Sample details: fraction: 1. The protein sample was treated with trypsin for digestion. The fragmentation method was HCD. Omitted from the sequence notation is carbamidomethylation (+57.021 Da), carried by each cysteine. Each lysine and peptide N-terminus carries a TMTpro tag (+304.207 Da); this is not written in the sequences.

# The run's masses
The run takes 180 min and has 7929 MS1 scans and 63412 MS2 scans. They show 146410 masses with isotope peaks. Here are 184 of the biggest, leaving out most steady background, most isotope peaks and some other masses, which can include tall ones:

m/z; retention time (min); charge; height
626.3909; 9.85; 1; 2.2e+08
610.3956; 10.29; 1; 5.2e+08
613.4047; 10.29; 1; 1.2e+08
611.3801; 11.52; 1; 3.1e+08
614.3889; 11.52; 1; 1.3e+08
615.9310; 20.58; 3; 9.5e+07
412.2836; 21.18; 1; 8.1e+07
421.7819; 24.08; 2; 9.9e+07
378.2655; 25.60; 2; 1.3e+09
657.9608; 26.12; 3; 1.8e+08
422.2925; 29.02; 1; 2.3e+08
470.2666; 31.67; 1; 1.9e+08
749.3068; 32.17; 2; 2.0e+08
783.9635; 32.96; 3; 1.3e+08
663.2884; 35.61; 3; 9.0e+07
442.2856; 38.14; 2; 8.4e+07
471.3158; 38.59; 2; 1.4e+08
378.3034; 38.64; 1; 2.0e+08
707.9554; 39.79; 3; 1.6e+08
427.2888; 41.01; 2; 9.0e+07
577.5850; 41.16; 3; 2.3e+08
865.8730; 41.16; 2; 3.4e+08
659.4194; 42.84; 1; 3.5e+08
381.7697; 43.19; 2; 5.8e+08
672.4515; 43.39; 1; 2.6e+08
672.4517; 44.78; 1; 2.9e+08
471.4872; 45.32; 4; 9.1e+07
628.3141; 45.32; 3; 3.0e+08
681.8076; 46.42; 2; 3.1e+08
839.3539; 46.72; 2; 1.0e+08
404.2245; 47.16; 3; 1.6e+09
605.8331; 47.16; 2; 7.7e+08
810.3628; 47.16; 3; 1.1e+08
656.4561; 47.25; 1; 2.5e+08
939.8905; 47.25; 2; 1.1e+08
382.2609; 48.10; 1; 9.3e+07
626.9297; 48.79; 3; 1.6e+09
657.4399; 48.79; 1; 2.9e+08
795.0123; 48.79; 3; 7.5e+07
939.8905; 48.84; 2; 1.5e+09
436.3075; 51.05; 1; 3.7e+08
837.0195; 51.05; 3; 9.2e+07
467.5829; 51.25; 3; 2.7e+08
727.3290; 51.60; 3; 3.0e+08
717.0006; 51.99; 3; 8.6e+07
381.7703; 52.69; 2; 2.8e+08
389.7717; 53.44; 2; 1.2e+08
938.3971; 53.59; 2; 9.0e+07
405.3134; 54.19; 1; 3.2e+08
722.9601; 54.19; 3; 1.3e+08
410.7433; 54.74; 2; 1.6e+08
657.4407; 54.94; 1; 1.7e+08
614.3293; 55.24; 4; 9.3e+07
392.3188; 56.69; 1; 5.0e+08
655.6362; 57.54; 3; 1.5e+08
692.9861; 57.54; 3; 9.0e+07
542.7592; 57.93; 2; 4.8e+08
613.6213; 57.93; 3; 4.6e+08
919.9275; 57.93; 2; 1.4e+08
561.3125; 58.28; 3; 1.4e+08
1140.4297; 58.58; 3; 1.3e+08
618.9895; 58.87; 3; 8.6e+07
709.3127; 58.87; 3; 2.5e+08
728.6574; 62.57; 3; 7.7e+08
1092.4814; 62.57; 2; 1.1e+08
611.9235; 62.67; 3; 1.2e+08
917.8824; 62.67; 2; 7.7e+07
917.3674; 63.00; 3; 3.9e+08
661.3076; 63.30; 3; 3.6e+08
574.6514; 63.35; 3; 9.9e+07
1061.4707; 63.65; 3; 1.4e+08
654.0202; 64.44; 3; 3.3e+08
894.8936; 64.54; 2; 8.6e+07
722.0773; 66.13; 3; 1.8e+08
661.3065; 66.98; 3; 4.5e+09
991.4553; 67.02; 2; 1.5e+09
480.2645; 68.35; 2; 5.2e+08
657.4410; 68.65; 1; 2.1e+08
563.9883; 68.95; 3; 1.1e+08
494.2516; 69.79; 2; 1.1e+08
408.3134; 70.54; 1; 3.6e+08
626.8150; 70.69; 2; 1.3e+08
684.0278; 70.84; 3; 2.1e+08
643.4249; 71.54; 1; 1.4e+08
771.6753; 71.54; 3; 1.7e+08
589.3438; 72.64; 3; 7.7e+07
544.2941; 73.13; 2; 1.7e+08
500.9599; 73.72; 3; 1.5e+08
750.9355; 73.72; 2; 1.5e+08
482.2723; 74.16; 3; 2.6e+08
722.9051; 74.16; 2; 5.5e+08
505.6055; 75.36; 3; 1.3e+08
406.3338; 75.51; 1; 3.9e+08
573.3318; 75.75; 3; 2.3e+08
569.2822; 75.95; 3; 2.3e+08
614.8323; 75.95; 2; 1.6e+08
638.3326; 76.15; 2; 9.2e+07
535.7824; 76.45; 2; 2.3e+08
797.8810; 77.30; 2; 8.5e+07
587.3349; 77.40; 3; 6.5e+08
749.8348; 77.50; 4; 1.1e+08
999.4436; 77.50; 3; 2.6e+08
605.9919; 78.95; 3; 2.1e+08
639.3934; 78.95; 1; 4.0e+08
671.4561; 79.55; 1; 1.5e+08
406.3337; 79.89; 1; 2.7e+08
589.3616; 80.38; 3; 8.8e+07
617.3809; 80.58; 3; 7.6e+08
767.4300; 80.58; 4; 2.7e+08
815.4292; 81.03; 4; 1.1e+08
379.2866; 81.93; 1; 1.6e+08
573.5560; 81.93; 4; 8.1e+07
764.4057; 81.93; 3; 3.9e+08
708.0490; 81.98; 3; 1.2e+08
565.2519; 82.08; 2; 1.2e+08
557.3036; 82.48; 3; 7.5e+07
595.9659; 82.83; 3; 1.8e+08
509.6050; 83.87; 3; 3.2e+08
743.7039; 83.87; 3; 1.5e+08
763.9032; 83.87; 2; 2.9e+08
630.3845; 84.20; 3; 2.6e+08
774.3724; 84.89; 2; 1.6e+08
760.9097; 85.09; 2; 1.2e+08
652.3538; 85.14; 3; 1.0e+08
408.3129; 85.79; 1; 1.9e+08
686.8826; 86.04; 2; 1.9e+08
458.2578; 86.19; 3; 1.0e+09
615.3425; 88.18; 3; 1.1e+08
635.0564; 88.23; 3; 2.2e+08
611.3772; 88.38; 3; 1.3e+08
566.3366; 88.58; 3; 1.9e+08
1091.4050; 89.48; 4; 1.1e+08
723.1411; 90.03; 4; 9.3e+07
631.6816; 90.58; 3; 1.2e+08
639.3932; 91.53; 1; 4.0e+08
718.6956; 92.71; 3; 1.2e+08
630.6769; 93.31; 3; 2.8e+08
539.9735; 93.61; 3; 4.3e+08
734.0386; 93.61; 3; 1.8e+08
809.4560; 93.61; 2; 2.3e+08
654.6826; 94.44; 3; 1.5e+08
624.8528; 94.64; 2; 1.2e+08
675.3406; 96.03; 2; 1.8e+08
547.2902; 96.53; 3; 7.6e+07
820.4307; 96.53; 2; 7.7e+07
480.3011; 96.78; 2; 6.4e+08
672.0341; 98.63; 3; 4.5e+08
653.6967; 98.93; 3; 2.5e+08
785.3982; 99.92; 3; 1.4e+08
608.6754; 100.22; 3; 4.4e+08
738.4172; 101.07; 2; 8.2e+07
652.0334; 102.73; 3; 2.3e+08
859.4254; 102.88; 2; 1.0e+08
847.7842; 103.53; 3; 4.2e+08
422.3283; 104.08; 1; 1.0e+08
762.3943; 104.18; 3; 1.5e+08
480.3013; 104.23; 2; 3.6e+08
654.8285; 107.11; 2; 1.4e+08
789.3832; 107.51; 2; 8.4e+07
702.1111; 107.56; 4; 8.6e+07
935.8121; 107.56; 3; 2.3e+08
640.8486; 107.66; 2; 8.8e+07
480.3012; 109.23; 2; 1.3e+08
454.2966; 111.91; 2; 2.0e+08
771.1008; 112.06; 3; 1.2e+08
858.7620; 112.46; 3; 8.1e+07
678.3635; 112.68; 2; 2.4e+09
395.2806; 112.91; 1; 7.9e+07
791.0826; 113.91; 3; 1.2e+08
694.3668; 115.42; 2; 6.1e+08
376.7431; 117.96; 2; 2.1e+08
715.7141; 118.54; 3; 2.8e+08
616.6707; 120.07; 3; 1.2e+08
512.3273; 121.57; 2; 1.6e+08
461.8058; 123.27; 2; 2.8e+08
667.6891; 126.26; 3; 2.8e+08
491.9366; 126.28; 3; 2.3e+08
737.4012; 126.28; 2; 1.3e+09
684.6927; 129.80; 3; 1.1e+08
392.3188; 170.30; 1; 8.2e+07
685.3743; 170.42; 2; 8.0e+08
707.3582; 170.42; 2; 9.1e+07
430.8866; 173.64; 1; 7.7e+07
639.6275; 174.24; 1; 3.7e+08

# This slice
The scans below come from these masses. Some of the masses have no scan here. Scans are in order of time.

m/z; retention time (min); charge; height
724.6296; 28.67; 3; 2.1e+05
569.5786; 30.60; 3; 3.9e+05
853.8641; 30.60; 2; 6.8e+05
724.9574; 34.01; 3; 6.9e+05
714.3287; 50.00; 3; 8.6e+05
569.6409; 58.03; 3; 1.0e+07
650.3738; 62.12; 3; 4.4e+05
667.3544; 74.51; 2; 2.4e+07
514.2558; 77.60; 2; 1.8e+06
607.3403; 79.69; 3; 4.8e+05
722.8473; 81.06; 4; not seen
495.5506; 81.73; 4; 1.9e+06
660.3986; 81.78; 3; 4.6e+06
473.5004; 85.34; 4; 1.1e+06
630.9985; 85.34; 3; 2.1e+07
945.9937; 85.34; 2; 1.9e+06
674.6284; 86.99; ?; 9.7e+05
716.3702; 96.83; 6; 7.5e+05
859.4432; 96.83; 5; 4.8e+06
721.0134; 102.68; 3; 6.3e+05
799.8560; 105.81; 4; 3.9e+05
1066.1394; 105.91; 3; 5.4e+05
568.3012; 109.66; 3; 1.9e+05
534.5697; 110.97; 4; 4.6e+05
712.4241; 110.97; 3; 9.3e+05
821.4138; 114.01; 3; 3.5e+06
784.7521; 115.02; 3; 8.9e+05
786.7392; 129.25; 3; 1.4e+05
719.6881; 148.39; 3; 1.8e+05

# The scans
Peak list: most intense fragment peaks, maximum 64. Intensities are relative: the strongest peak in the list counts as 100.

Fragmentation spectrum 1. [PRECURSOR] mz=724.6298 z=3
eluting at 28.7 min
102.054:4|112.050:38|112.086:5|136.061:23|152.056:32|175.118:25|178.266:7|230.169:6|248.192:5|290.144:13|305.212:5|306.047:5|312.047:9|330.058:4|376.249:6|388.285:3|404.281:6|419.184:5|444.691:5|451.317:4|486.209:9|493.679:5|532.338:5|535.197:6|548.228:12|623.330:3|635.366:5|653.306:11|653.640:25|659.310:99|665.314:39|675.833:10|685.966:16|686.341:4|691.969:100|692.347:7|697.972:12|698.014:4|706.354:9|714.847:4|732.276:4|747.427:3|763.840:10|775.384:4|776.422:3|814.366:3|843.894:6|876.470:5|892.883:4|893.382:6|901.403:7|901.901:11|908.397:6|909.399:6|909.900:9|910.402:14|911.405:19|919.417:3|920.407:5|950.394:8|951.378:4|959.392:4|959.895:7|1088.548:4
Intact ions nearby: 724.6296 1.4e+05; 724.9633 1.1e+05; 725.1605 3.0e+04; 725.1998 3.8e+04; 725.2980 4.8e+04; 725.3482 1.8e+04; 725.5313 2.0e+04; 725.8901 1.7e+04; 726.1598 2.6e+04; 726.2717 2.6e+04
Fragment ions: 175.12 is y1 +R, 290.14 is y2 +D, 419.18 is y3 +E, 548.23 is y4 +E, 493.68 is y7++ +RS(+79.97)D, 404.28 is b1 +V, 532.34 is b2 +Q, 747.43 is b4 +SQ, 876.47 is b5 +E, 732.28 is y6-H3PO4, 444.69 is y7-H3PO4++, 535.20 is y8-H3PO4++, 1088.55 is b7-H3PO4, 763.84 is b10-H3PO4++, 892.88 is b12-H3PO4++, 950.39 is b13-H3PO4++, 691.97 is prec-H3PO4+++, 102.05 is imm(E), 112.09 is imm(R-NH3), 305.21 is tag ion, 893.38 is b12-H3PO4++ iso1
Proposed peptides:
1. VQSQEET(+79.97)RS(+79.97)DEEDR: almost certain, 99%

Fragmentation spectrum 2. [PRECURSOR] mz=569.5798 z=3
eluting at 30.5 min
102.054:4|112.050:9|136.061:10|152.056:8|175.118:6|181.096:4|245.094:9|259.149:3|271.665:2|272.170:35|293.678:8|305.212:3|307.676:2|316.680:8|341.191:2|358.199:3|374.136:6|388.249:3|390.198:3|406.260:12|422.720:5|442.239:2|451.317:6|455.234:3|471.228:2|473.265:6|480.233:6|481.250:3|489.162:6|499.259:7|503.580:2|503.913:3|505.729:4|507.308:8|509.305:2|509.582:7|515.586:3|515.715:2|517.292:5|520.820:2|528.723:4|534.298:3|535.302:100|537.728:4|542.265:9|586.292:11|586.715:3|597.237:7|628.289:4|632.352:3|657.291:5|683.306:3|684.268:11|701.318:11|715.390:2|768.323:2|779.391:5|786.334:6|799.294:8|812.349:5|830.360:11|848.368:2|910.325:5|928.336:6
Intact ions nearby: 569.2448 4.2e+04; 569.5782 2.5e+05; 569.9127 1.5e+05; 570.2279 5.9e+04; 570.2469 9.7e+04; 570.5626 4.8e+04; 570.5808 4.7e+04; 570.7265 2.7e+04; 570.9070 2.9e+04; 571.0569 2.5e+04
Fragment ions: 175.12 is y1 +R, 272.17 is y2 +P, 597.24 is y5 +GTS(+79.97), 684.27 is y6 +S, 799.29 is y7 +D, 928.34 is y8 +E, 586.72 is y10++ +PM(+15.99), 406.26 is b1 +T, 535.30 is b2 +E, 632.35 is b3 +P, 779.39 is b4 +M(+15.99), 341.19 is y3-H3PO4, 442.24 is y4-H3PO4, 499.26 is y5-H3PO4, 586.29 is y6-H3PO4, 701.32 is y7-H3PO4, 830.36 is y8-H3PO4, 910.33 is y8-H2O, 537.73 is y10-H3PO4++, 517.29 is b2-H2O, 715.39 is b4-CH4SO, 507.31 is a2, 245.09 is internal PM(+15.99), 374.14 is internal EPM(+15.99), 489.16 is internal PM(+15.99)ED, 102.05 is imm(E), 305.21 is tag ion
Proposed peptides:
1. TEPM(+15.99)EDSGTS(+79.97)PR: almost certain, 98%

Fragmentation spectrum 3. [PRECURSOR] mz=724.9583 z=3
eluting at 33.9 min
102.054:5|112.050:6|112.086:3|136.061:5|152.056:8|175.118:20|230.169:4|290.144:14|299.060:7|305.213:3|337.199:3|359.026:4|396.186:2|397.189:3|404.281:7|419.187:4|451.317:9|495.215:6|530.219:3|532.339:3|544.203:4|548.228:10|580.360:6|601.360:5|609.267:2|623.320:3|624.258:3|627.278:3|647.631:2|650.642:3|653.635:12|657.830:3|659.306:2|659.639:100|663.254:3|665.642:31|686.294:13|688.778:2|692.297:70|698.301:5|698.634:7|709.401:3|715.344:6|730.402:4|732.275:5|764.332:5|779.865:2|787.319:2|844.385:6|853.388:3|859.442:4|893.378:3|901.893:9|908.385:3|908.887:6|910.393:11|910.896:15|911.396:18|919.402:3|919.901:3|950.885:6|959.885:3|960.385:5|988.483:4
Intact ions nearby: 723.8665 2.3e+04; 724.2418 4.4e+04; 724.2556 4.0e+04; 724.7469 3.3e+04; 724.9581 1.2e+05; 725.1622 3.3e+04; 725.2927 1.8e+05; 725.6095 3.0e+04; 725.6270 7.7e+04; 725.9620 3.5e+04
Compared with scan 1, the neutral mass is about 0.99 Da heavier. Shared peaks include that scan's b1, b2, y1, y2, y3 and y4.
Fragment ions: 175.12 is y1 +R, 290.14 is y2 +D, 419.19 is y3 +E, 548.23 is y4 +E, 663.25 is y5 +D, 544.20 is y8++ +TRS(+79.97), 404.28 is b1 +V, 532.34 is b2 +Q, 530.22 is y4-H2O, 732.28 is y6-H3PO4, 495.22 is y8-H3PO4++, 624.26 is y10-H3PO4++, 688.78 is y11-H3PO4++, 601.36 is b3-H3PO4, 730.40 is b4-H3PO4, 859.44 is b5-H3PO4, 988.48 is b6-H3PO4, 623.32 is b8-H3PO4++, 764.33 is b10-H3PO4++, 893.38 is b12-H3PO4++, 950.89 is b13-H3PO4++, 692.30 is prec-H3PO4+++, 102.05 is imm(E), 112.09 is imm(R-NH3), 305.21 is tag ion
Proposed peptides:
1. VQS(+79.97)Q(+0.98)EETRS(+79.97)DEEDR: highly likely, 90%

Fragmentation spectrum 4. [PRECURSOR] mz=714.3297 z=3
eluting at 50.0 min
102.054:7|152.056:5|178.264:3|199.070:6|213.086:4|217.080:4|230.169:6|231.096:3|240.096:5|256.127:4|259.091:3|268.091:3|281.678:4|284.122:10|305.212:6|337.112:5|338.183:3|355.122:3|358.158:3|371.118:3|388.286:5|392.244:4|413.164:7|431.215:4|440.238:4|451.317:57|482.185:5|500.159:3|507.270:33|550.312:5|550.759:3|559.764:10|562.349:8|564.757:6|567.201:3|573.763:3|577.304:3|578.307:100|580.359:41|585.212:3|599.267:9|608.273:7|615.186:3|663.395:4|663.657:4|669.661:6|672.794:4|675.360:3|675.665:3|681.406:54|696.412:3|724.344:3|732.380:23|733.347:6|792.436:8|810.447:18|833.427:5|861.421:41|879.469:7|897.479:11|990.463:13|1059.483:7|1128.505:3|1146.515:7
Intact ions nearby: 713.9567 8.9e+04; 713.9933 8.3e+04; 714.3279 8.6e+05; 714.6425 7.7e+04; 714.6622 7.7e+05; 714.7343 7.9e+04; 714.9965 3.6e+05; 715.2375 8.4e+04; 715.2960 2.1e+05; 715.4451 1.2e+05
Fragment ions: 451.32 is y1 +K, 580.36 is y2 +E, 681.41 is y3 +T, 810.45 is y4 +E, 897.48 is y5 +S, 392.24 is b1 +S, 507.27 is b2 +D, 578.31 is b3 +A, 675.36 is b4 +P, 732.38 is b5 +G, 861.42 is b6 +E, 990.46 is b7 +E, 562.35 is y2-H2O, 281.68 is y2-H2O++, 663.40 is y3-H2O, 792.44 is y4-H2O, 879.47 is y5-H2O, 440.24 is y5-H2O++, 733.35 is y11-H3PO4++, 1059.48 is b8-H3PO4, 1146.52 is b9-H3PO4, 550.31 is a3, 833.43 is a6, 199.07 is internal SE-H2O, 213.09 is internal ET-H2O, 217.08 is internal SE, 231.10 is internal ET, 259.09 is internal EE, 284.12 is internal DAP, 413.16 is internal PGEE, 102.05 is imm(E), 305.21 is tag ion
Proposed peptides:
1. SDAPGEES(+79.97)SSETEK: more likely than not, 80%
2. SDAPGEESS(+79.97)SETEK: less likely, 15%
The site of the modification is ambiguous.

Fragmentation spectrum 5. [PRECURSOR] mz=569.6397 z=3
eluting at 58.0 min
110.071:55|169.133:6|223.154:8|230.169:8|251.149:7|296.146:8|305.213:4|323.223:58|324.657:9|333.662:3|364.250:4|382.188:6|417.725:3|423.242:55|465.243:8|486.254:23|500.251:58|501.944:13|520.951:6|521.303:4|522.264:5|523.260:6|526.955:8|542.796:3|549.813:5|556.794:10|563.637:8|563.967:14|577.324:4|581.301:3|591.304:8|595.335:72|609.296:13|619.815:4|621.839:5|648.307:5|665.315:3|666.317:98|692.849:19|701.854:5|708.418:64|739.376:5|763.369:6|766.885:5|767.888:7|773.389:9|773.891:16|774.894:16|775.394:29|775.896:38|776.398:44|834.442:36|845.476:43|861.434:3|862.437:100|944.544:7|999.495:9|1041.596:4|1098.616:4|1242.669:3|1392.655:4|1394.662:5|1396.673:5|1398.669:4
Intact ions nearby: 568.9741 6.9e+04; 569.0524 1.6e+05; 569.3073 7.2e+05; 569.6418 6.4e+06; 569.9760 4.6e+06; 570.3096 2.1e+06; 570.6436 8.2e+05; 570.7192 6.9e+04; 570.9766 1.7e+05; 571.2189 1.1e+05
Fragment ions: nothing assigned
Proposed peptides: unassigned

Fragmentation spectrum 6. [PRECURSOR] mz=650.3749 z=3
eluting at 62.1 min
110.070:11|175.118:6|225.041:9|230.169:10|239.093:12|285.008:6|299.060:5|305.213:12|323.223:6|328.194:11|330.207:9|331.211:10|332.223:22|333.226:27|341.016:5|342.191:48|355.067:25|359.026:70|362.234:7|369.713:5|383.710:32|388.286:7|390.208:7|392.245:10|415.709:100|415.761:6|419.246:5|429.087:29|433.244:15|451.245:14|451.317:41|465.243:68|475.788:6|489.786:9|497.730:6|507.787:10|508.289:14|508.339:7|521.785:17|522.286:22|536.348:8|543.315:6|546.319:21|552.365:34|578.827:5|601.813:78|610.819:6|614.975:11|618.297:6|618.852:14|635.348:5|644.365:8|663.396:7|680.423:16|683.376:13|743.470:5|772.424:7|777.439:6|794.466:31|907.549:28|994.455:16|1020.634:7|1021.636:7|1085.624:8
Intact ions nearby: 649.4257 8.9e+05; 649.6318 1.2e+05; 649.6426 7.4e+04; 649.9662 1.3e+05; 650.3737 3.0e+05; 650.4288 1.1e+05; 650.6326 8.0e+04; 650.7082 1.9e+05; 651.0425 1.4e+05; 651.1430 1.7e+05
Fragment ions: 451.32 is y1 +K, 552.37 is y2 +T, 680.42 is y3 +Q, 794.47 is y4 +N, 907.55 is y5 +L, 1020.63 is y6 +I, 392.25 is b1 +S, 546.32 is b3 +PG, 683.38 is b4 +H, 342.19 is b4++, 415.71 is b5++ +M(+15.99), 465.24 is b6++ +V, 521.79 is b7++ +I, 635.35 is b9++ +LN, 663.40 is y3-NH3, 777.44 is y4-NH3, 644.37 is prec-H2O+++, 110.07 is imm(H), 305.21 is tag ion, 522.29 is b7++ iso1, 1021.64 is y6 iso1
Proposed peptides:
1. SPGHM(+15.99)VILNQTK: almost certain, 99%

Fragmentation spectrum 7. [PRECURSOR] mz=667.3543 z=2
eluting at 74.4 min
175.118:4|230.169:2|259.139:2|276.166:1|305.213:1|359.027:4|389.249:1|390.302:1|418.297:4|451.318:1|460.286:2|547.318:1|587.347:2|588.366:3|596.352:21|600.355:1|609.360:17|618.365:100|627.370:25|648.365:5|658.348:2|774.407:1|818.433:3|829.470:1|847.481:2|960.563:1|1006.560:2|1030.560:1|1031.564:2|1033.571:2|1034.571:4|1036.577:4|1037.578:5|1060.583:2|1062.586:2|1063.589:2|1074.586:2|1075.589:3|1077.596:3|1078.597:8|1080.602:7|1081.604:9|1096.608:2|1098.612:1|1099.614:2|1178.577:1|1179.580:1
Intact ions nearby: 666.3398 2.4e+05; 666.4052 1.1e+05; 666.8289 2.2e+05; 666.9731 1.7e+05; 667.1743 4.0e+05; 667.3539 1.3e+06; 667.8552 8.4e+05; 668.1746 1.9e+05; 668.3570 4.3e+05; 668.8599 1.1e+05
Fragment ions: 175.12 is y1 +R, 276.17 is y2 +T, 389.25 is y3 +I, 460.29 is y4 +A, 547.32 is y5 +S, 648.37 is y6 +T, 418.30 is b1 +L, 259.14 is y2-NH3, 818.43 is y8-H3PO4, 588.37 is b3-H3PO4, 847.48 is b6-H3PO4, 960.56 is b7-H3PO4, 390.30 is a1, 618.37 is prec-H3PO4++, 658.35 is prec-H2O++, 305.21 is tag ion
Proposed peptides:
1. LTS(+79.97)TSAITR: more likely than not, 75%
2. LT(+79.97)STSAITR: less likely, 20%
The site of the modification is ambiguous.

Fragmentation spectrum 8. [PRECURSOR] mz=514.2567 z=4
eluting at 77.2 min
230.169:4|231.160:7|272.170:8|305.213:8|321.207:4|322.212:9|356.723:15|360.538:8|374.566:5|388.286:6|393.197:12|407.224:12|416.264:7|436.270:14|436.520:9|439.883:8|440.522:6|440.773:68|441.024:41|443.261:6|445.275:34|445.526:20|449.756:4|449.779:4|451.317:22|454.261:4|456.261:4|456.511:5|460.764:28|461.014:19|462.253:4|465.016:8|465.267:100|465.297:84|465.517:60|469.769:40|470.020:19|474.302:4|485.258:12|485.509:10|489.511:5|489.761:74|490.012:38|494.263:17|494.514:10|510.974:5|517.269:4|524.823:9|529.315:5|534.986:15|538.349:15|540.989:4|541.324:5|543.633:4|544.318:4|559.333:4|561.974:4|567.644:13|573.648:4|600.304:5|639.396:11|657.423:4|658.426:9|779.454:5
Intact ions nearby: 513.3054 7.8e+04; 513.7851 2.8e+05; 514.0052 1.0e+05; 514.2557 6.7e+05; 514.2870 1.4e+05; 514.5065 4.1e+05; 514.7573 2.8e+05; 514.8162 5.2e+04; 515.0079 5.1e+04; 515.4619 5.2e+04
Fragment ions: 451.32 is y1 +K, 538.35 is y2 +S, 639.40 is y3 +T, 517.27 is y6++ +RAS(+79.97), 231.16 is b1++ +R, 393.20 is b6+++, 779.45 is y5-H3PO4, 524.82 is y7-H3PO4++, 322.21 is b3-H3PO4++, 462.25 is b5-H3PO4++, 489.76 is prec-H3PO4++++, 305.21 is tag ion, 490.01 is prec-H3PO4++++ iso1
Proposed peptides:
1. RLS(+79.97)S(+79.97)LRAS(+79.97)TSK: highly likely, 85%
2. none of these: less likely, 15%

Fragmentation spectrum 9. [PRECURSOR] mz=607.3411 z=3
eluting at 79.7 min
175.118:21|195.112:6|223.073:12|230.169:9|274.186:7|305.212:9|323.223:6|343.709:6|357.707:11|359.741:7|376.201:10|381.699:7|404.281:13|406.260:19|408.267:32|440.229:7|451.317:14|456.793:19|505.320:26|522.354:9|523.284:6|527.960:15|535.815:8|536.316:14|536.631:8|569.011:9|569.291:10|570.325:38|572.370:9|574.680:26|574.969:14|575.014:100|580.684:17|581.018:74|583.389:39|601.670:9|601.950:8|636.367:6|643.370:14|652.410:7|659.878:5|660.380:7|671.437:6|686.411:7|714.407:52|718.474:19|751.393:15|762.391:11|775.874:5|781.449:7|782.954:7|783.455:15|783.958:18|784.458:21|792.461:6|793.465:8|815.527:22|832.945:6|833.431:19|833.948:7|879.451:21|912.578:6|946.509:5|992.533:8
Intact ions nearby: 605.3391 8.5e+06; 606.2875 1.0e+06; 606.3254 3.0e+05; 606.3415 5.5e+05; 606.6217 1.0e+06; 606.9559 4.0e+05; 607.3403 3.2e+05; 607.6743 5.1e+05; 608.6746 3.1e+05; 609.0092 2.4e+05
Fragment ions: 175.12 is y1 +R, 274.19 is y2 +V, 583.39 is y5 +PVI, 404.28 is b1 +V, 572.37 is b3 +PA, 671.44 is b4 +V, 535.82 is b7++ +QRD, 652.41 is y6-H3PO4, 659.88 is y12-H3PO4++, 570.33 is b8-H3PO4++, 574.68 is prec-H3PO4+++, 305.21 is tag ion, 660.38 is y12-H3PO4++ iso1
Proposed peptides:
1. VPAVQRDS(+79.97)PVIVR: almost certain, 99%

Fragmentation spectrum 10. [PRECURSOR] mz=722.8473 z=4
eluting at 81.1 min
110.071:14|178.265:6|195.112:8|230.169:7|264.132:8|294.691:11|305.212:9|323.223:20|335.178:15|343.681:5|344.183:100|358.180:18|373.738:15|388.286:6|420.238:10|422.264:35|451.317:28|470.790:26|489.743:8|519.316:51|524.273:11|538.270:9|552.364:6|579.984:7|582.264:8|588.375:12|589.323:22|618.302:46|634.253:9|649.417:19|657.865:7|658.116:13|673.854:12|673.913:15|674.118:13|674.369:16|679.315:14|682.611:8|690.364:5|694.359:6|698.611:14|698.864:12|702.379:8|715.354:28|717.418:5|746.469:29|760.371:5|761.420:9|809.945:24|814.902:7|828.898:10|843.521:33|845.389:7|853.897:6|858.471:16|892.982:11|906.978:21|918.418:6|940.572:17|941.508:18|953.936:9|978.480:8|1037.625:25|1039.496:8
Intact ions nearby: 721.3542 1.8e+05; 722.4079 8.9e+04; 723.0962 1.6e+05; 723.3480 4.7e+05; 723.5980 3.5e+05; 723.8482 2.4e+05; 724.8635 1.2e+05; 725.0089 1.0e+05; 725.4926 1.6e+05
Fragment ions: 451.32 is y1 +K, 552.36 is y2 +T, 649.42 is y3 +P, 746.47 is y4 +P, 373.74 is y4++, 843.52 is y5 +P, 422.26 is y5++, 940.57 is y6 +P, 470.79 is y6++, 1037.63 is y7 +P, 519.32 is y7++, 761.42 is y11++, 809.95 is y12++ +P, 858.47 is y13++ +P, 420.24 is b1 +D, 892.98 is y14-H3PO4++, 941.51 is y15-H3PO4++, 582.26 is internal PPSYH, 679.32 is internal PPPSYH, 110.07 is imm(H), 305.21 is tag ion
Proposed peptides:
1. DQS(+79.97)PPPS(+79.97)PPPSYHPPPPPTK: more likely than not, 70%
2. none of these: less likely, 30%

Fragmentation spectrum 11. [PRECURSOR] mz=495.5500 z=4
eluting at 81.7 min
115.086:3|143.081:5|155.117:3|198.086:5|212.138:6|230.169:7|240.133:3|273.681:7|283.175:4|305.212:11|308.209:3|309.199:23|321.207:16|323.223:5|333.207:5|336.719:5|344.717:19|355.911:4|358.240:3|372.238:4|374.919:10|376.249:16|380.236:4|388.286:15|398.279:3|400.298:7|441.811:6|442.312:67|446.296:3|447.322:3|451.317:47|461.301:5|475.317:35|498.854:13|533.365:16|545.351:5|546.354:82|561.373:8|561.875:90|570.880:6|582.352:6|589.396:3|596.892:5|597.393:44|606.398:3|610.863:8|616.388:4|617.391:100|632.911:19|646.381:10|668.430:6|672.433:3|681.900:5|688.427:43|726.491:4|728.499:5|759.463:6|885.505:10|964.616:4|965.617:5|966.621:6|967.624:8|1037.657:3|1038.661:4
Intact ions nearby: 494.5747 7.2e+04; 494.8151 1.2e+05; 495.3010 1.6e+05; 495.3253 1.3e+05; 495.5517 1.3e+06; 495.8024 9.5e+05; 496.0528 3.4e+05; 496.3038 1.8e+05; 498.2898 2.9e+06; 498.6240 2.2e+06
Fragment ions: 451.32 is y1 +K, 442.31 is y2++ +K, 498.85 is y3++ +L, 582.35 is y4++ +S(+79.97), 610.86 is y5++ +G, 646.38 is y6++ +A, 681.90 is y7++ +A, 376.25 is b1 +A, 475.32 is b2 +V, 546.35 is b3 +A, 617.39 is b4 +A, 688.43 is b5 +A, 759.46 is b6 +A, 533.37 is y4-H3PO4++, 561.88 is y5-H3PO4++, 597.39 is y6-H3PO4++, 632.91 is y7-H3PO4++, 668.43 is y8-H3PO4++, 885.51 is b8-H3PO4, 447.32 is a2, 589.40 is a4, 115.09 is internal AA-CO, 143.08 is internal AA, 305.21 is tag ion
Proposed peptides:
1. AVAAAAGS(+79.97)LKK: almost certain, 99%

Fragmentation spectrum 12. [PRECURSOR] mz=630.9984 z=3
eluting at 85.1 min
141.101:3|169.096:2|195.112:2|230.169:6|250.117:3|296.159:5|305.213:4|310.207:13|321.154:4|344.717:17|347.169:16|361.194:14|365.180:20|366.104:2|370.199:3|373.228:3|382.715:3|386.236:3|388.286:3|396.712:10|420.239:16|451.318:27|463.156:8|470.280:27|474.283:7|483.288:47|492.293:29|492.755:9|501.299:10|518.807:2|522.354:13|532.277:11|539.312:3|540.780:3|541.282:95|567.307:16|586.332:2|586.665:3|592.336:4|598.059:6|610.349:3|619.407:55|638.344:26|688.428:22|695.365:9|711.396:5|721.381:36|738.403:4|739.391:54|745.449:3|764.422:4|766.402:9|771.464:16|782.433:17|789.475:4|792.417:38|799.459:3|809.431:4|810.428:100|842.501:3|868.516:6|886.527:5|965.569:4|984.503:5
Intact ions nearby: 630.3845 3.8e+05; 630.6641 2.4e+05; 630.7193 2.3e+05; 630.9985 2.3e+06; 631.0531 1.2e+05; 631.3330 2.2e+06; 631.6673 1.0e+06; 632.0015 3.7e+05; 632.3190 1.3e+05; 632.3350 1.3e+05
Fragment ions: 451.32 is y1 +K, 522.35 is y2 +A, 619.41 is y3 +P, 310.21 is y3++, 984.50 is y6 +PTS(+79.97), 492.76 is y6++, 541.28 is y7++ +P, 420.24 is b1 +D, 567.31 is b2 +F, 638.34 is b3 +A, 739.39 is b4 +T, 810.43 is b5 +A, 688.43 is y4-H3PO4, 344.72 is y4-H3PO4++, 789.48 is y5-H3PO4, 886.53 is y6-H3PO4, 492.29 is y7-H3PO4++, 532.28 is y7-H2O++, 721.38 is b4-H2O, 792.42 is b5-H2O, 539.31 is a2, 610.35 is a3, 711.40 is a4, 782.43 is a5, 141.10 is internal AP-CO, 169.10 is internal AP, 195.11 is internal PP, 296.16 is internal PPT, 366.10 is internal PTS(+79.97), 463.16 is internal PPTS(+79.97), 305.21 is tag ion
Proposed peptides:
1. DFATAPPTS(+79.97)PAK: almost certain, 99%

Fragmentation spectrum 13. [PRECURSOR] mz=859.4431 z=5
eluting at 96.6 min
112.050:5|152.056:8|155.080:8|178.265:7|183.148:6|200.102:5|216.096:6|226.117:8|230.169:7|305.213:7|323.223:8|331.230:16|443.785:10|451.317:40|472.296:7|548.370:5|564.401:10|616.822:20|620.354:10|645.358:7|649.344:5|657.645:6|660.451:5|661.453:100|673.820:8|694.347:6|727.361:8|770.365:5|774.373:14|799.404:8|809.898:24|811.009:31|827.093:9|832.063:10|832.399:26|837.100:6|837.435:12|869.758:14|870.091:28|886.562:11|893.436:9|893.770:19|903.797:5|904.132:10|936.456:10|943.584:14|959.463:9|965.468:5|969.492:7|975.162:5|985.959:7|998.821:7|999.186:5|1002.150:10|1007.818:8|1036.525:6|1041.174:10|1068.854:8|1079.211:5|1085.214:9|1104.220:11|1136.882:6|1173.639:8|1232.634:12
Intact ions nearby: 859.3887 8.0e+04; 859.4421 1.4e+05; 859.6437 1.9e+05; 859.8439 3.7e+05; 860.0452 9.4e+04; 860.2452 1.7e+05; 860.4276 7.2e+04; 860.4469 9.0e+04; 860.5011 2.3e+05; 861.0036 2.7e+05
Fragment ions: 451.32 is y1 +K, 564.40 is y2 +I, 661.45 is y3 +P, 331.23 is y3++, 886.56 is y6 +PGA, 443.79 is y6++, 943.58 is y7 +G, 472.30 is y7++, 620.35 is b3 +SLD, 832.06 is b22+++, 869.76 is b23+++ +I, 893.44 is b24+++ +A, 1007.82 is b27+++ +QSQ, 809.90 is b14-H3PO4++, 200.10 is internal GAA, 226.12 is internal PGA, 305.21 is tag ion, 832.40 is b22+++ iso1, 870.09 is b23+++ iso1, 893.77 is b24+++ iso1
Proposed peptides:
1. SLDGAAAAESTDRS(+79.97)PRPTSAPAIAQSQVTEGPGAPIK: about even, 45%
2. SLDGAAAAES(+79.97)TDRSPRPTSAPAIAQSQVTEGPGAPIK: less likely, 5%
3. none of these: about even, 50%
The site of the modification is ambiguous.

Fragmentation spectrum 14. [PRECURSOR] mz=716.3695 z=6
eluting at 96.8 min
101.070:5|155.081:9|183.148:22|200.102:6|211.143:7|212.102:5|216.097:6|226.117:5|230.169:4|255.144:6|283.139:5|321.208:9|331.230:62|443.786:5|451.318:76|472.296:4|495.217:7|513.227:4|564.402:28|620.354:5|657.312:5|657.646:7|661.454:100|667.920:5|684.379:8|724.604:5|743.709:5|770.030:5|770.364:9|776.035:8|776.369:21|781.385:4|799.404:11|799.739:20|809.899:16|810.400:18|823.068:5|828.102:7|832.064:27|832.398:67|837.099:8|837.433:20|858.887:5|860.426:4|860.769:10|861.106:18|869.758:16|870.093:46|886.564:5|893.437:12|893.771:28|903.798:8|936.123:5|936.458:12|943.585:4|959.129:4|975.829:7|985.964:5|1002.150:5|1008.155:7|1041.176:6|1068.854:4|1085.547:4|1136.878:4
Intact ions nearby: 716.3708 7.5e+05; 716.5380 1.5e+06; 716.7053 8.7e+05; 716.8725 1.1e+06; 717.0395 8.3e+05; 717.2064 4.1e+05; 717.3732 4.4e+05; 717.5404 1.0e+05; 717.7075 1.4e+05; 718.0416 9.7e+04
Fragment ions: 451.32 is y1 +K, 564.40 is y2 +I, 661.45 is y3 +P, 331.23 is y3++, 886.56 is y6 +PGA, 443.79 is y6++, 943.59 is y7 +G, 472.30 is y7++, 620.35 is b3 +SLD, 858.89 is b14++, 657.31 is b16+++ +PR, 776.04 is b20+++, 832.06 is b22+++ +PA, 869.76 is b23+++ +I, 893.44 is b24+++ +A, 936.12 is b25+++ +Q, 809.90 is b14-H3PO4++, 155.08 is internal GP, 183.15 is internal PI-CO, 200.10 is internal AQ, 211.14 is internal PI, 212.10 is internal GPG, 216.10 is internal QS, 226.12 is internal PGA, 283.14 is internal GPGA, 101.07 is imm(Q), 657.65 is b16+++ iso1, 776.37 is b20+++ iso1, 810.40 is b14-H3PO4++ iso1, 832.40 is b22+++ iso1, 870.09 is b23+++ iso1, 893.77 is b24+++ iso1, 936.46 is b25+++ iso1
Proposed peptides:
1. SLDGAAAAESTDRS(+79.97)PRPTSAPAIAQSQVTEGPGAPIK: about even, 50%
2. SLDGAAAAES(+79.97)TDRSPRPTSAPAIAQSQVTEGPGAPIK: less likely, 5%
3. none of these: about even, 45%
The site of the modification is ambiguous.

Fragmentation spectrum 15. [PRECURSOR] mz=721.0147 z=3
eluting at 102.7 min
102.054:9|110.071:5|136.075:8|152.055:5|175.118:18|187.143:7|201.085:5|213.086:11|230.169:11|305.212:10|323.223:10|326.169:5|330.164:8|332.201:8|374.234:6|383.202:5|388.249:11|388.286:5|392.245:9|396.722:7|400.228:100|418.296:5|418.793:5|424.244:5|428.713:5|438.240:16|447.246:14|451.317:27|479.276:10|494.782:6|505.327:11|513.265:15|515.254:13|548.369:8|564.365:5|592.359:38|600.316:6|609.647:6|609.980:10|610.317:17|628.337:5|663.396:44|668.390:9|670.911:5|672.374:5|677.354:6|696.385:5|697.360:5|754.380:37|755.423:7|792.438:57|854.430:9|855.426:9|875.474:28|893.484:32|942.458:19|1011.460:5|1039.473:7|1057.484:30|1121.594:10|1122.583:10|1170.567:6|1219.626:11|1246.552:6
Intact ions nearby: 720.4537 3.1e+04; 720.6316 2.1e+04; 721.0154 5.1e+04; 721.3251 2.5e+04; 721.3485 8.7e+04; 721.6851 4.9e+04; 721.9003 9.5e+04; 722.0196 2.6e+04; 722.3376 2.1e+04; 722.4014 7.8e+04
Fragment ions: 175.12 is y1 +R, 400.23 is y3 +PQ, 515.25 is y4 +D, 628.34 is y5 +L, 392.25 is b1 +S, 479.28 is b2 +S, 592.36 is b3 +L, 663.40 is b4 +A, 792.44 is b5 +E, 893.48 is b6 +T, 1121.59 is b8 +LD, 383.20 is y3-NH3, 697.36 is y6-H3PO4, 754.38 is y7-H3PO4, 855.43 is y8-H3PO4, 942.46 is y9-H3PO4, 1057.48 is y10-H3PO4, 1170.57 is y11-H3PO4, 875.47 is b6-H2O, 564.37 is a3, 201.09 is internal AE, 213.09 is internal DP, 326.17 is internal LDP, 330.16 is internal TLD, 102.05 is imm(E), 305.21 is tag ion
Proposed peptides:
1. SSLAETLDSTGS(+79.97)LDPQR: almost certain, 98%

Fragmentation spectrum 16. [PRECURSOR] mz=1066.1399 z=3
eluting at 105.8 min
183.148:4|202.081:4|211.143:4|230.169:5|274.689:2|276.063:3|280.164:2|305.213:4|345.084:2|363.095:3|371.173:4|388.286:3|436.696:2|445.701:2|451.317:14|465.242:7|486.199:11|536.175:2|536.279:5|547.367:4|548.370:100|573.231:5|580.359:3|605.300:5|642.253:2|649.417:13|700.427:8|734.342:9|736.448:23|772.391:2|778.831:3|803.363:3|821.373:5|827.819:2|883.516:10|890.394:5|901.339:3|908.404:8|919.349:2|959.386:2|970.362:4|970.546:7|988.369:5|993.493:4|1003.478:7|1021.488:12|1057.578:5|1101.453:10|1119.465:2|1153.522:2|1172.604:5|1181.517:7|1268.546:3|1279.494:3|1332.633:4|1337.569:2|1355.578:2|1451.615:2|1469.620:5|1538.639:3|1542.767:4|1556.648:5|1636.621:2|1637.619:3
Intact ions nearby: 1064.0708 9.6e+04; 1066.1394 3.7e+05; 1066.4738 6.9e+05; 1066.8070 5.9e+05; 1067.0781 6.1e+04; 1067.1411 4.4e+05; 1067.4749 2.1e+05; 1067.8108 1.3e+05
Fragment ions: 451.32 is y1 +K, 548.37 is y2 +P, 274.69 is y2++, 649.42 is y3 +T, 736.45 is y4 +S, 883.52 is y5 +F, 970.55 is y6 +S, 1057.58 is y7 +S, 1172.60 is y8 +D, 1332.63 is y9 +C, 1542.77 is y11 +PL, 465.24 is b1 +C, 536.28 is b2 +A, 919.35 is b5 +S(+79.97)ES, 1119.47 is b7 +SI, 1279.49 is b8 +C, 605.30 is b3-H3PO4, 734.34 is b4-H3PO4, 821.37 is b5-H3PO4, 901.34 is b5-H2O, 908.40 is b6-H3PO4, 988.37 is b6-H2O, 1021.49 is b7-H3PO4, 1101.45 is b7-H2O, 1181.52 is b8-H3PO4, 1268.55 is b9-H3PO4, 1355.58 is b10-H3PO4, 1469.62 is b11-H3PO4, 1556.65 is b12-H3PO4, 1636.62 is b12-H2O, 183.15 is internal PL-CO, 202.08 is internal SN, 211.14 is internal PL, 276.06 is internal CD, 345.08 is internal CDS-H2O, 363.10 is internal CDS, 371.17 is internal PLC, 486.20 is internal PLCD, 573.23 is internal PLCDS, 305.21 is tag ion, 1637.62 is b12-H2O iso1
Proposed peptides:
1. CAS(+79.97)ESSICSSNSPLCDSSFSTPK: almost certain, 98%

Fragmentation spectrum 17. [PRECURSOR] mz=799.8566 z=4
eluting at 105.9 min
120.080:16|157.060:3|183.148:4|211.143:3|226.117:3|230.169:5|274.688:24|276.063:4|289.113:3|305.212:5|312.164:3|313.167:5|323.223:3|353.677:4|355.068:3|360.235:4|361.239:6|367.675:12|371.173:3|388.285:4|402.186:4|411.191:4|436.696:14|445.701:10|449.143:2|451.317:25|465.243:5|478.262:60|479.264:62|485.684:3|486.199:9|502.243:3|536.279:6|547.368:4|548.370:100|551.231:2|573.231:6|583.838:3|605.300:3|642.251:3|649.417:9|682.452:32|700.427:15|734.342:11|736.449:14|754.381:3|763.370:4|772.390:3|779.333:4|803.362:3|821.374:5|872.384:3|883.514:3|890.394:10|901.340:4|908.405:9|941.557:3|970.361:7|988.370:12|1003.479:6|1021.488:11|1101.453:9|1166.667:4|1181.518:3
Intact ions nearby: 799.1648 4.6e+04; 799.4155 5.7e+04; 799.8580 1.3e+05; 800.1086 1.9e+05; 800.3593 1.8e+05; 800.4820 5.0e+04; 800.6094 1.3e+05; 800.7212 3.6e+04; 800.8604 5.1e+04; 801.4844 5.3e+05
Same neutral mass as scan 16, in a different charge state and at about the same time. Shared peaks include that scan's b1, b2, y1, y2, y2++, y3, y4 and y5.
Fragment ions: 451.32 is y1 +K, 548.37 is y2 +P, 274.69 is y2++, 649.42 is y3 +T, 736.45 is y4 +S, 883.51 is y5 +F, 465.24 is b1 +C, 536.28 is b2 +A, 763.37 is y11-NH3++, 605.30 is b3-H3PO4, 734.34 is b4-H3PO4, 821.37 is b5-H3PO4, 901.34 is b5-H2O, 908.41 is b6-H3PO4, 988.37 is b6-H2O, 1021.49 is b7-H3PO4, 1101.45 is b7-H2O, 1181.52 is b8-H3PO4, 183.15 is internal PL-CO, 211.14 is internal PL, 276.06 is internal CD, 289.11 is internal SSN, 371.17 is internal PLC, 449.14 is internal CSSN, 486.20 is internal PLCD, 573.23 is internal PLCDS, 120.08 is imm(F), 305.21 is tag ion
Proposed peptides:
1. CAS(+79.97)ESSICSSNSPLCDSSFSTPK: almost certain, 98%

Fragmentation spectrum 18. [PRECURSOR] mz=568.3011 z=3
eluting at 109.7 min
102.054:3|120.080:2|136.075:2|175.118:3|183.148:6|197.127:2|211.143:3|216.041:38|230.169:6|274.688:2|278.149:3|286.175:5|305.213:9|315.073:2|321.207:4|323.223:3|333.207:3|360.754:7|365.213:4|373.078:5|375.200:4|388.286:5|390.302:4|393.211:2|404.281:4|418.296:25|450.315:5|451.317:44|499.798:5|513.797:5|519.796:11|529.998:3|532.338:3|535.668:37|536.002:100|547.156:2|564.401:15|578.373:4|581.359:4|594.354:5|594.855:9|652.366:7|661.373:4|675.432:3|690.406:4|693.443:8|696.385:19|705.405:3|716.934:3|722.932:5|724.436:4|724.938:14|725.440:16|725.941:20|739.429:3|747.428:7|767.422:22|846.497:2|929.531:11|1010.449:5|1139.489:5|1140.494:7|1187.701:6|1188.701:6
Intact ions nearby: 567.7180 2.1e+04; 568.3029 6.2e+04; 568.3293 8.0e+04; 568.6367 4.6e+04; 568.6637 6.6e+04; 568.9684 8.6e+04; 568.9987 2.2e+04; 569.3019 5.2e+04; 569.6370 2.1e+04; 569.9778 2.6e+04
Fragment ions: 451.32 is y1 +K, 564.40 is y2 +L, 693.44 is y3 +E, 418.30 is b1 +L, 581.36 is b2 +Y, 696.39 is b3 +D, 767.42 is b4 +A, 1010.45 is b5 +Y(+79.97), 1139.49 is b6 +E, 675.43 is y3-H2O, 390.30 is a1, 739.43 is a4, 102.05 is imm(E), 136.08 is imm(Y), 216.04 is imm(Y(ph)), 305.21 is tag ion
Proposed peptides:
1. LYDAY(+79.97)ELK: almost certain, 99%

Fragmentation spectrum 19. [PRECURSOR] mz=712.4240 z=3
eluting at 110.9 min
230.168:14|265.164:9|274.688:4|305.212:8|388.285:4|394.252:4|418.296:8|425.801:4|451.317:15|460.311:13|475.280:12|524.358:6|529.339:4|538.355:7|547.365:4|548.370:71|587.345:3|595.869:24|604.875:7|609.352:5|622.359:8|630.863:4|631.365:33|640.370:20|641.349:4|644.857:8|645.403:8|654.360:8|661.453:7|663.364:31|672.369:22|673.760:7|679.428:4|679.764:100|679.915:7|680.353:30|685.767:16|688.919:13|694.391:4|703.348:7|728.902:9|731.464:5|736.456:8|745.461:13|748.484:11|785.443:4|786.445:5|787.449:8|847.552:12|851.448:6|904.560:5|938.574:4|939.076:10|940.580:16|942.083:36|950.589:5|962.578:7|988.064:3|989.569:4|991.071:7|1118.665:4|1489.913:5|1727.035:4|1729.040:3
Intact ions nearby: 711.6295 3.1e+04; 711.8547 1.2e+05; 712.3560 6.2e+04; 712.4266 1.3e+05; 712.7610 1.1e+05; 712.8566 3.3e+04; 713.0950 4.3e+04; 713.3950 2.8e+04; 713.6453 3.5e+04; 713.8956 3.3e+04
Fragment ions: 451.32 is y1 +K, 548.37 is y2 +P, 274.69 is y2++, 661.45 is y3 +L, 748.48 is y4 +S, 847.55 is y5 +V, 962.58 is y6 +D, 1118.67 is y8 +GV, 418.30 is b1 +L, 425.80 is b2++ +K, 587.35 is b5++ +S(+79.97)GV, 644.86 is b6++ +D, 694.39 is b7++ +V, 731.46 is y4-NH3, 460.31 is b3-H3PO4++, 538.36 is b5-H3PO4++, 595.87 is b6-H3PO4++, 645.40 is b7-H3PO4++, 688.92 is b8-H3PO4++, 728.90 is b8-H2O++, 1489.91 is b9-H3PO4, 745.46 is b9-H3PO4++, 785.44 is b9-H2O++, 679.76 is prec-H3PO4+++, 305.21 is tag ion
Proposed peptides:
1. LKS(+79.97)GVDVSLPK: almost certain, 99%

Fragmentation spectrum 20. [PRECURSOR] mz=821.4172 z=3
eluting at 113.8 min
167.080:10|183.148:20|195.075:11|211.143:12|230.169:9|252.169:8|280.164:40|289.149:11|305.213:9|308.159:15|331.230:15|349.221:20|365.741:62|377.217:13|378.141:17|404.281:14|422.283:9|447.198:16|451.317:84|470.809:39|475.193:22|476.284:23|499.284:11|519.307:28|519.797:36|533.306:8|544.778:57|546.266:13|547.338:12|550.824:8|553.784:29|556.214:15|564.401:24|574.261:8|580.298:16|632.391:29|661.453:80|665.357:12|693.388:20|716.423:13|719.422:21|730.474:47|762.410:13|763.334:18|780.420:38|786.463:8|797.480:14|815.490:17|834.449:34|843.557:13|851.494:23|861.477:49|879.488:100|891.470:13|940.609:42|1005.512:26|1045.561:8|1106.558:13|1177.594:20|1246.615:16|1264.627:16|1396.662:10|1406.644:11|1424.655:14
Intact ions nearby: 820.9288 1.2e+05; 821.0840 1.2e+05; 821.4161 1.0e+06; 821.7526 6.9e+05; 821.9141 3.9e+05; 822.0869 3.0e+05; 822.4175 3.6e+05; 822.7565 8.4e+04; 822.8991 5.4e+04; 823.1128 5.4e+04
Fragment ions: 451.32 is y1 +K, 564.40 is y2 +I, 661.45 is y3 +P, 331.23 is y3++, 519.80 is y6++ +PLS(+79.97), 404.28 is b1 +V, 519.31 is b2 +D, 632.39 is b3 +L, 719.42 is b4 +S, 834.45 is b5 +D, 891.47 is b6 +G, 1005.51 is b7 +N, 1106.56 is b8 +T, 1177.59 is b9 +A, 1264.63 is b10 +S, 1424.66 is b11 +C, 730.47 is y4-H3PO4, 365.74 is y4-H3PO4++, 843.56 is y5-H3PO4, 422.28 is y5-H3PO4++, 940.61 is y6-H3PO4, 470.81 is y6-H3PO4++, 550.82 is y7-H3PO4++, 1246.62 is b10-H2O, 1406.64 is b11-H2O, 1396.66 is a11, 183.15 is internal PL-CO, 211.14 is internal PL, 378.14 is internal PLS(+79.97), 475.19 is internal PLS(+79.97)P, 305.21 is tag ion
Proposed peptides:
1. VDLSDGNTASCPLS(+79.97)PIK: almost certain, 99%

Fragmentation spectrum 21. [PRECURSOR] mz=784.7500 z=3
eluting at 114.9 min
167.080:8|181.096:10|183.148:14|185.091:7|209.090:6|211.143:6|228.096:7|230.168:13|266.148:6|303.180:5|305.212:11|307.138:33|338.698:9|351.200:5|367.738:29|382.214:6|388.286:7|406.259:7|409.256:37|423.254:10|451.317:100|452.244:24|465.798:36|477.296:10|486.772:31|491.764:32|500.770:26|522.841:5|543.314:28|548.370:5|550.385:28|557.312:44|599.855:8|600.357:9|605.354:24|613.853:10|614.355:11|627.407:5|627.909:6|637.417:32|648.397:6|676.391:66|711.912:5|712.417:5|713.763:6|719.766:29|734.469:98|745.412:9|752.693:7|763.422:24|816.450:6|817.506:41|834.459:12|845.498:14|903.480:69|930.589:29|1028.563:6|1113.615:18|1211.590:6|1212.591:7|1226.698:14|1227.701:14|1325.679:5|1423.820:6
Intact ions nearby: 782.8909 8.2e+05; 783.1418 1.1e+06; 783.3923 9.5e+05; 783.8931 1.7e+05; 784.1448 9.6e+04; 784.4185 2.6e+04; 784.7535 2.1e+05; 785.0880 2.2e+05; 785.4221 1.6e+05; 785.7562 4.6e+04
Fragment ions: 451.32 is y1 +K, 550.39 is y2 +V, 637.42 is y3 +S, 734.47 is y4 +P, 367.74 is y4++, 1028.56 is y6 +LT(+79.97), 406.26 is b1 +T, 477.30 is b2 +A, 605.35 is b3 +Q, 676.39 is b4 +A, 763.42 is b5 +S, 834.46 is b6 +A, 1211.59 is b9 +S(+79.97)PL, 817.51 is y5-H3PO4, 409.26 is y5-H3PO4++, 930.59 is y6-H3PO4, 465.80 is y6-H3PO4++, 627.41 is y9-H3PO4++, 745.41 is b5-H2O, 816.45 is b6-H2O, 903.48 is b7-H3PO4, 1113.62 is b9-H3PO4, 1226.70 is b10-H3PO4, 648.40 is a4, 167.08 is internal PS-H2O, 183.15 is internal PL-CO, 185.09 is internal PS, 211.14 is internal PL, 305.21 is tag ion, 627.91 is y9-H3PO4++ iso1, 1212.59 is b9 iso1, 1227.70 is b10-H3PO4 iso1
Proposed peptides:
1. TAQASAS(+79.97)PLILT(+79.97)PSVK: almost certain, 99%

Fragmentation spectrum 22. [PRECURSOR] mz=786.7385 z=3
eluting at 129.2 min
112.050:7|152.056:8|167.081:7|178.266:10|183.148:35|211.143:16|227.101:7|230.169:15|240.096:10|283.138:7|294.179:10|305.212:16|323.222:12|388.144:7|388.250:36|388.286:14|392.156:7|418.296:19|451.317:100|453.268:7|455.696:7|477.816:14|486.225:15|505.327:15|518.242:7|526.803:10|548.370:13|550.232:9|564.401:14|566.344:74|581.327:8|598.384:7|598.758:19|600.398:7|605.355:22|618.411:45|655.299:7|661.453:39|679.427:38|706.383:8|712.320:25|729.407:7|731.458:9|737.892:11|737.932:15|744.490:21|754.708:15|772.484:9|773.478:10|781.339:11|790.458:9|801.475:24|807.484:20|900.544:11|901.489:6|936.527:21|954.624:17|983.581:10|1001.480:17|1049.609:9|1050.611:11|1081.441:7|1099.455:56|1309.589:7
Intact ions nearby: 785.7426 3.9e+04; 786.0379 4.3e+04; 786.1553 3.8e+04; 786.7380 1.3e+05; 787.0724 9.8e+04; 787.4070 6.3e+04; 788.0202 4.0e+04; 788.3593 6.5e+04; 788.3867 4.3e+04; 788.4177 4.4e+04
Fragment ions: 451.32 is y1 +K, 566.34 is y2 +D, 679.43 is y3 +L, 807.48 is y4 +Q, 936.53 is y5 +E, 1049.61 is y6 +L, 486.23 is b1 +T(+79.97), 712.32 is b3 +PE, 1099.46 is b7, 1309.59 is b9 +PL, 790.46 is y4-NH3, 781.34 is b4-H2O, 1001.48 is b7-H3PO4, 1081.44 is b7-H2O, 388.14 is internal SEGN, 453.27 is internal PLLE, 581.33 is internal PLLEQ, 305.21 is tag ion, 1050.61 is y6 iso1
Proposed peptides:
1. T(+79.97)PESEGNPLLEQLDK: almost certain, 99%

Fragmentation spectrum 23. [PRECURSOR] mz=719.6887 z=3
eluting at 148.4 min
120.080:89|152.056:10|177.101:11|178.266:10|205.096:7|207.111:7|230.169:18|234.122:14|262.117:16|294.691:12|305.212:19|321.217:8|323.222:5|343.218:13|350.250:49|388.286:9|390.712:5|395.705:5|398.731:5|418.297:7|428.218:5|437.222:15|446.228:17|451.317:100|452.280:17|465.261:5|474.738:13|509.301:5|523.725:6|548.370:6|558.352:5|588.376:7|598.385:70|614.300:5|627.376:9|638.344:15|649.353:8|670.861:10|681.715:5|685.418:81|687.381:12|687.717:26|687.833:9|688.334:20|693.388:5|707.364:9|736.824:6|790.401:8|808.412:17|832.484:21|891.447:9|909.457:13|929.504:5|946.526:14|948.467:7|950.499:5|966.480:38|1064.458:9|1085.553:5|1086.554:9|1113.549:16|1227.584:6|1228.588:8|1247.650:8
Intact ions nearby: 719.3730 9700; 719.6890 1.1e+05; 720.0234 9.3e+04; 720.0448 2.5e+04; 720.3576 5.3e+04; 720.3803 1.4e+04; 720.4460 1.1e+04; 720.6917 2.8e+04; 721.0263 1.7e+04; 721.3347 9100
Fragment ions: 451.32 is y1 +K, 598.39 is y2 +F, 685.42 is y3 +S, 832.48 is y4 +F, 946.53 is y5 +N, 452.28 is b1 +F, 509.30 is b2 +G, 638.34 is b3 +E, 1064.46 is b7, 929.50 is y5-NH3, 707.36 is b4-H3PO4, 808.41 is b5-H3PO4, 909.46 is b6-H3PO4, 966.48 is b7-H3PO4, 1113.55 is b8-H3PO4, 1227.58 is b9-H3PO4, 177.10 is internal GF-CO, 205.10 is internal GF, 234.12 is internal FN-CO, 262.12 is internal FN, 120.08 is imm(F), 305.21 is tag ion, 1228.59 is b9-H3PO4 iso1
Proposed peptides:
1. FGES(+79.97)TTGFNFSFK: more likely than not, 70%
2. FGEST(+79.97)TGFNFSFK: less likely, 20%
3. FGESTT(+79.97)GFNFSFK: less likely, 10%
The site of the modification is ambiguous.

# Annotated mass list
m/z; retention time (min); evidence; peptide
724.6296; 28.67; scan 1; VQSQEET(+79.97)RS(+79.97)DEEDR
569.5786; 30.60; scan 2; TEPM(+15.99)EDSGTS(+79.97)PR
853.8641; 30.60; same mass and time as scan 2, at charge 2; TEPM(+15.99)EDSGTS(+79.97)PR
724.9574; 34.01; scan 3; VQS(+79.97)Q(+0.98)EETRS(+79.97)DEEDR
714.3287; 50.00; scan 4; SDAPGEES(+79.97)SSETEK (site uncertain)
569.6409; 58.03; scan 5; unknown
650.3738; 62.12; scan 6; SPGHM(+15.99)VILNQTK
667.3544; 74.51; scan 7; LTS(+79.97)TSAITR (site uncertain)
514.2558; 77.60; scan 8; RLS(+79.97)S(+79.97)LRAS(+79.97)TSK
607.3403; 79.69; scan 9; VPAVQRDS(+79.97)PVIVR
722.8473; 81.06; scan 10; DQS(+79.97)PPPS(+79.97)PPPSYHPPPPPTK (uncertain)
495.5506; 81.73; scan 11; AVAAAAGS(+79.97)LKK
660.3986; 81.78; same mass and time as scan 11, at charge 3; AVAAAAGS(+79.97)LKK
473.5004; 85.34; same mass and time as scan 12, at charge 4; DFATAPPTS(+79.97)PAK
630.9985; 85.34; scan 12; DFATAPPTS(+79.97)PAK
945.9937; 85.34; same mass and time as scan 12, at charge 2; DFATAPPTS(+79.97)PAK
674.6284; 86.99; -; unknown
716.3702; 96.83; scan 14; SLDGAAAAESTDRS(+79.97)PRPTSAPAIAQSQVTEGPGAPIK (uncertain)
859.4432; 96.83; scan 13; SLDGAAAAESTDRS(+79.97)PRPTSAPAIAQSQVTEGPGAPIK (only a guess)
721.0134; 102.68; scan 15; SSLAETLDSTGS(+79.97)LDPQR
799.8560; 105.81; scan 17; CAS(+79.97)ESSICSSNSPLCDSSFSTPK
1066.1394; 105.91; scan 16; CAS(+79.97)ESSICSSNSPLCDSSFSTPK
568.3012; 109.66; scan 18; LYDAY(+79.97)ELK
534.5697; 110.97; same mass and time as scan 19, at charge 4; LKS(+79.97)GVDVSLPK
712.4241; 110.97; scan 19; LKS(+79.97)GVDVSLPK
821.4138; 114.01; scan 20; VDLSDGNTASCPLS(+79.97)PIK
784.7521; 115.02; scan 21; TAQASAS(+79.97)PLILT(+79.97)PSVK
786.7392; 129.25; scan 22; T(+79.97)PESEGNPLLEQLDK
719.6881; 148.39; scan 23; FGES(+79.97)TTGFNFSFK (site uncertain)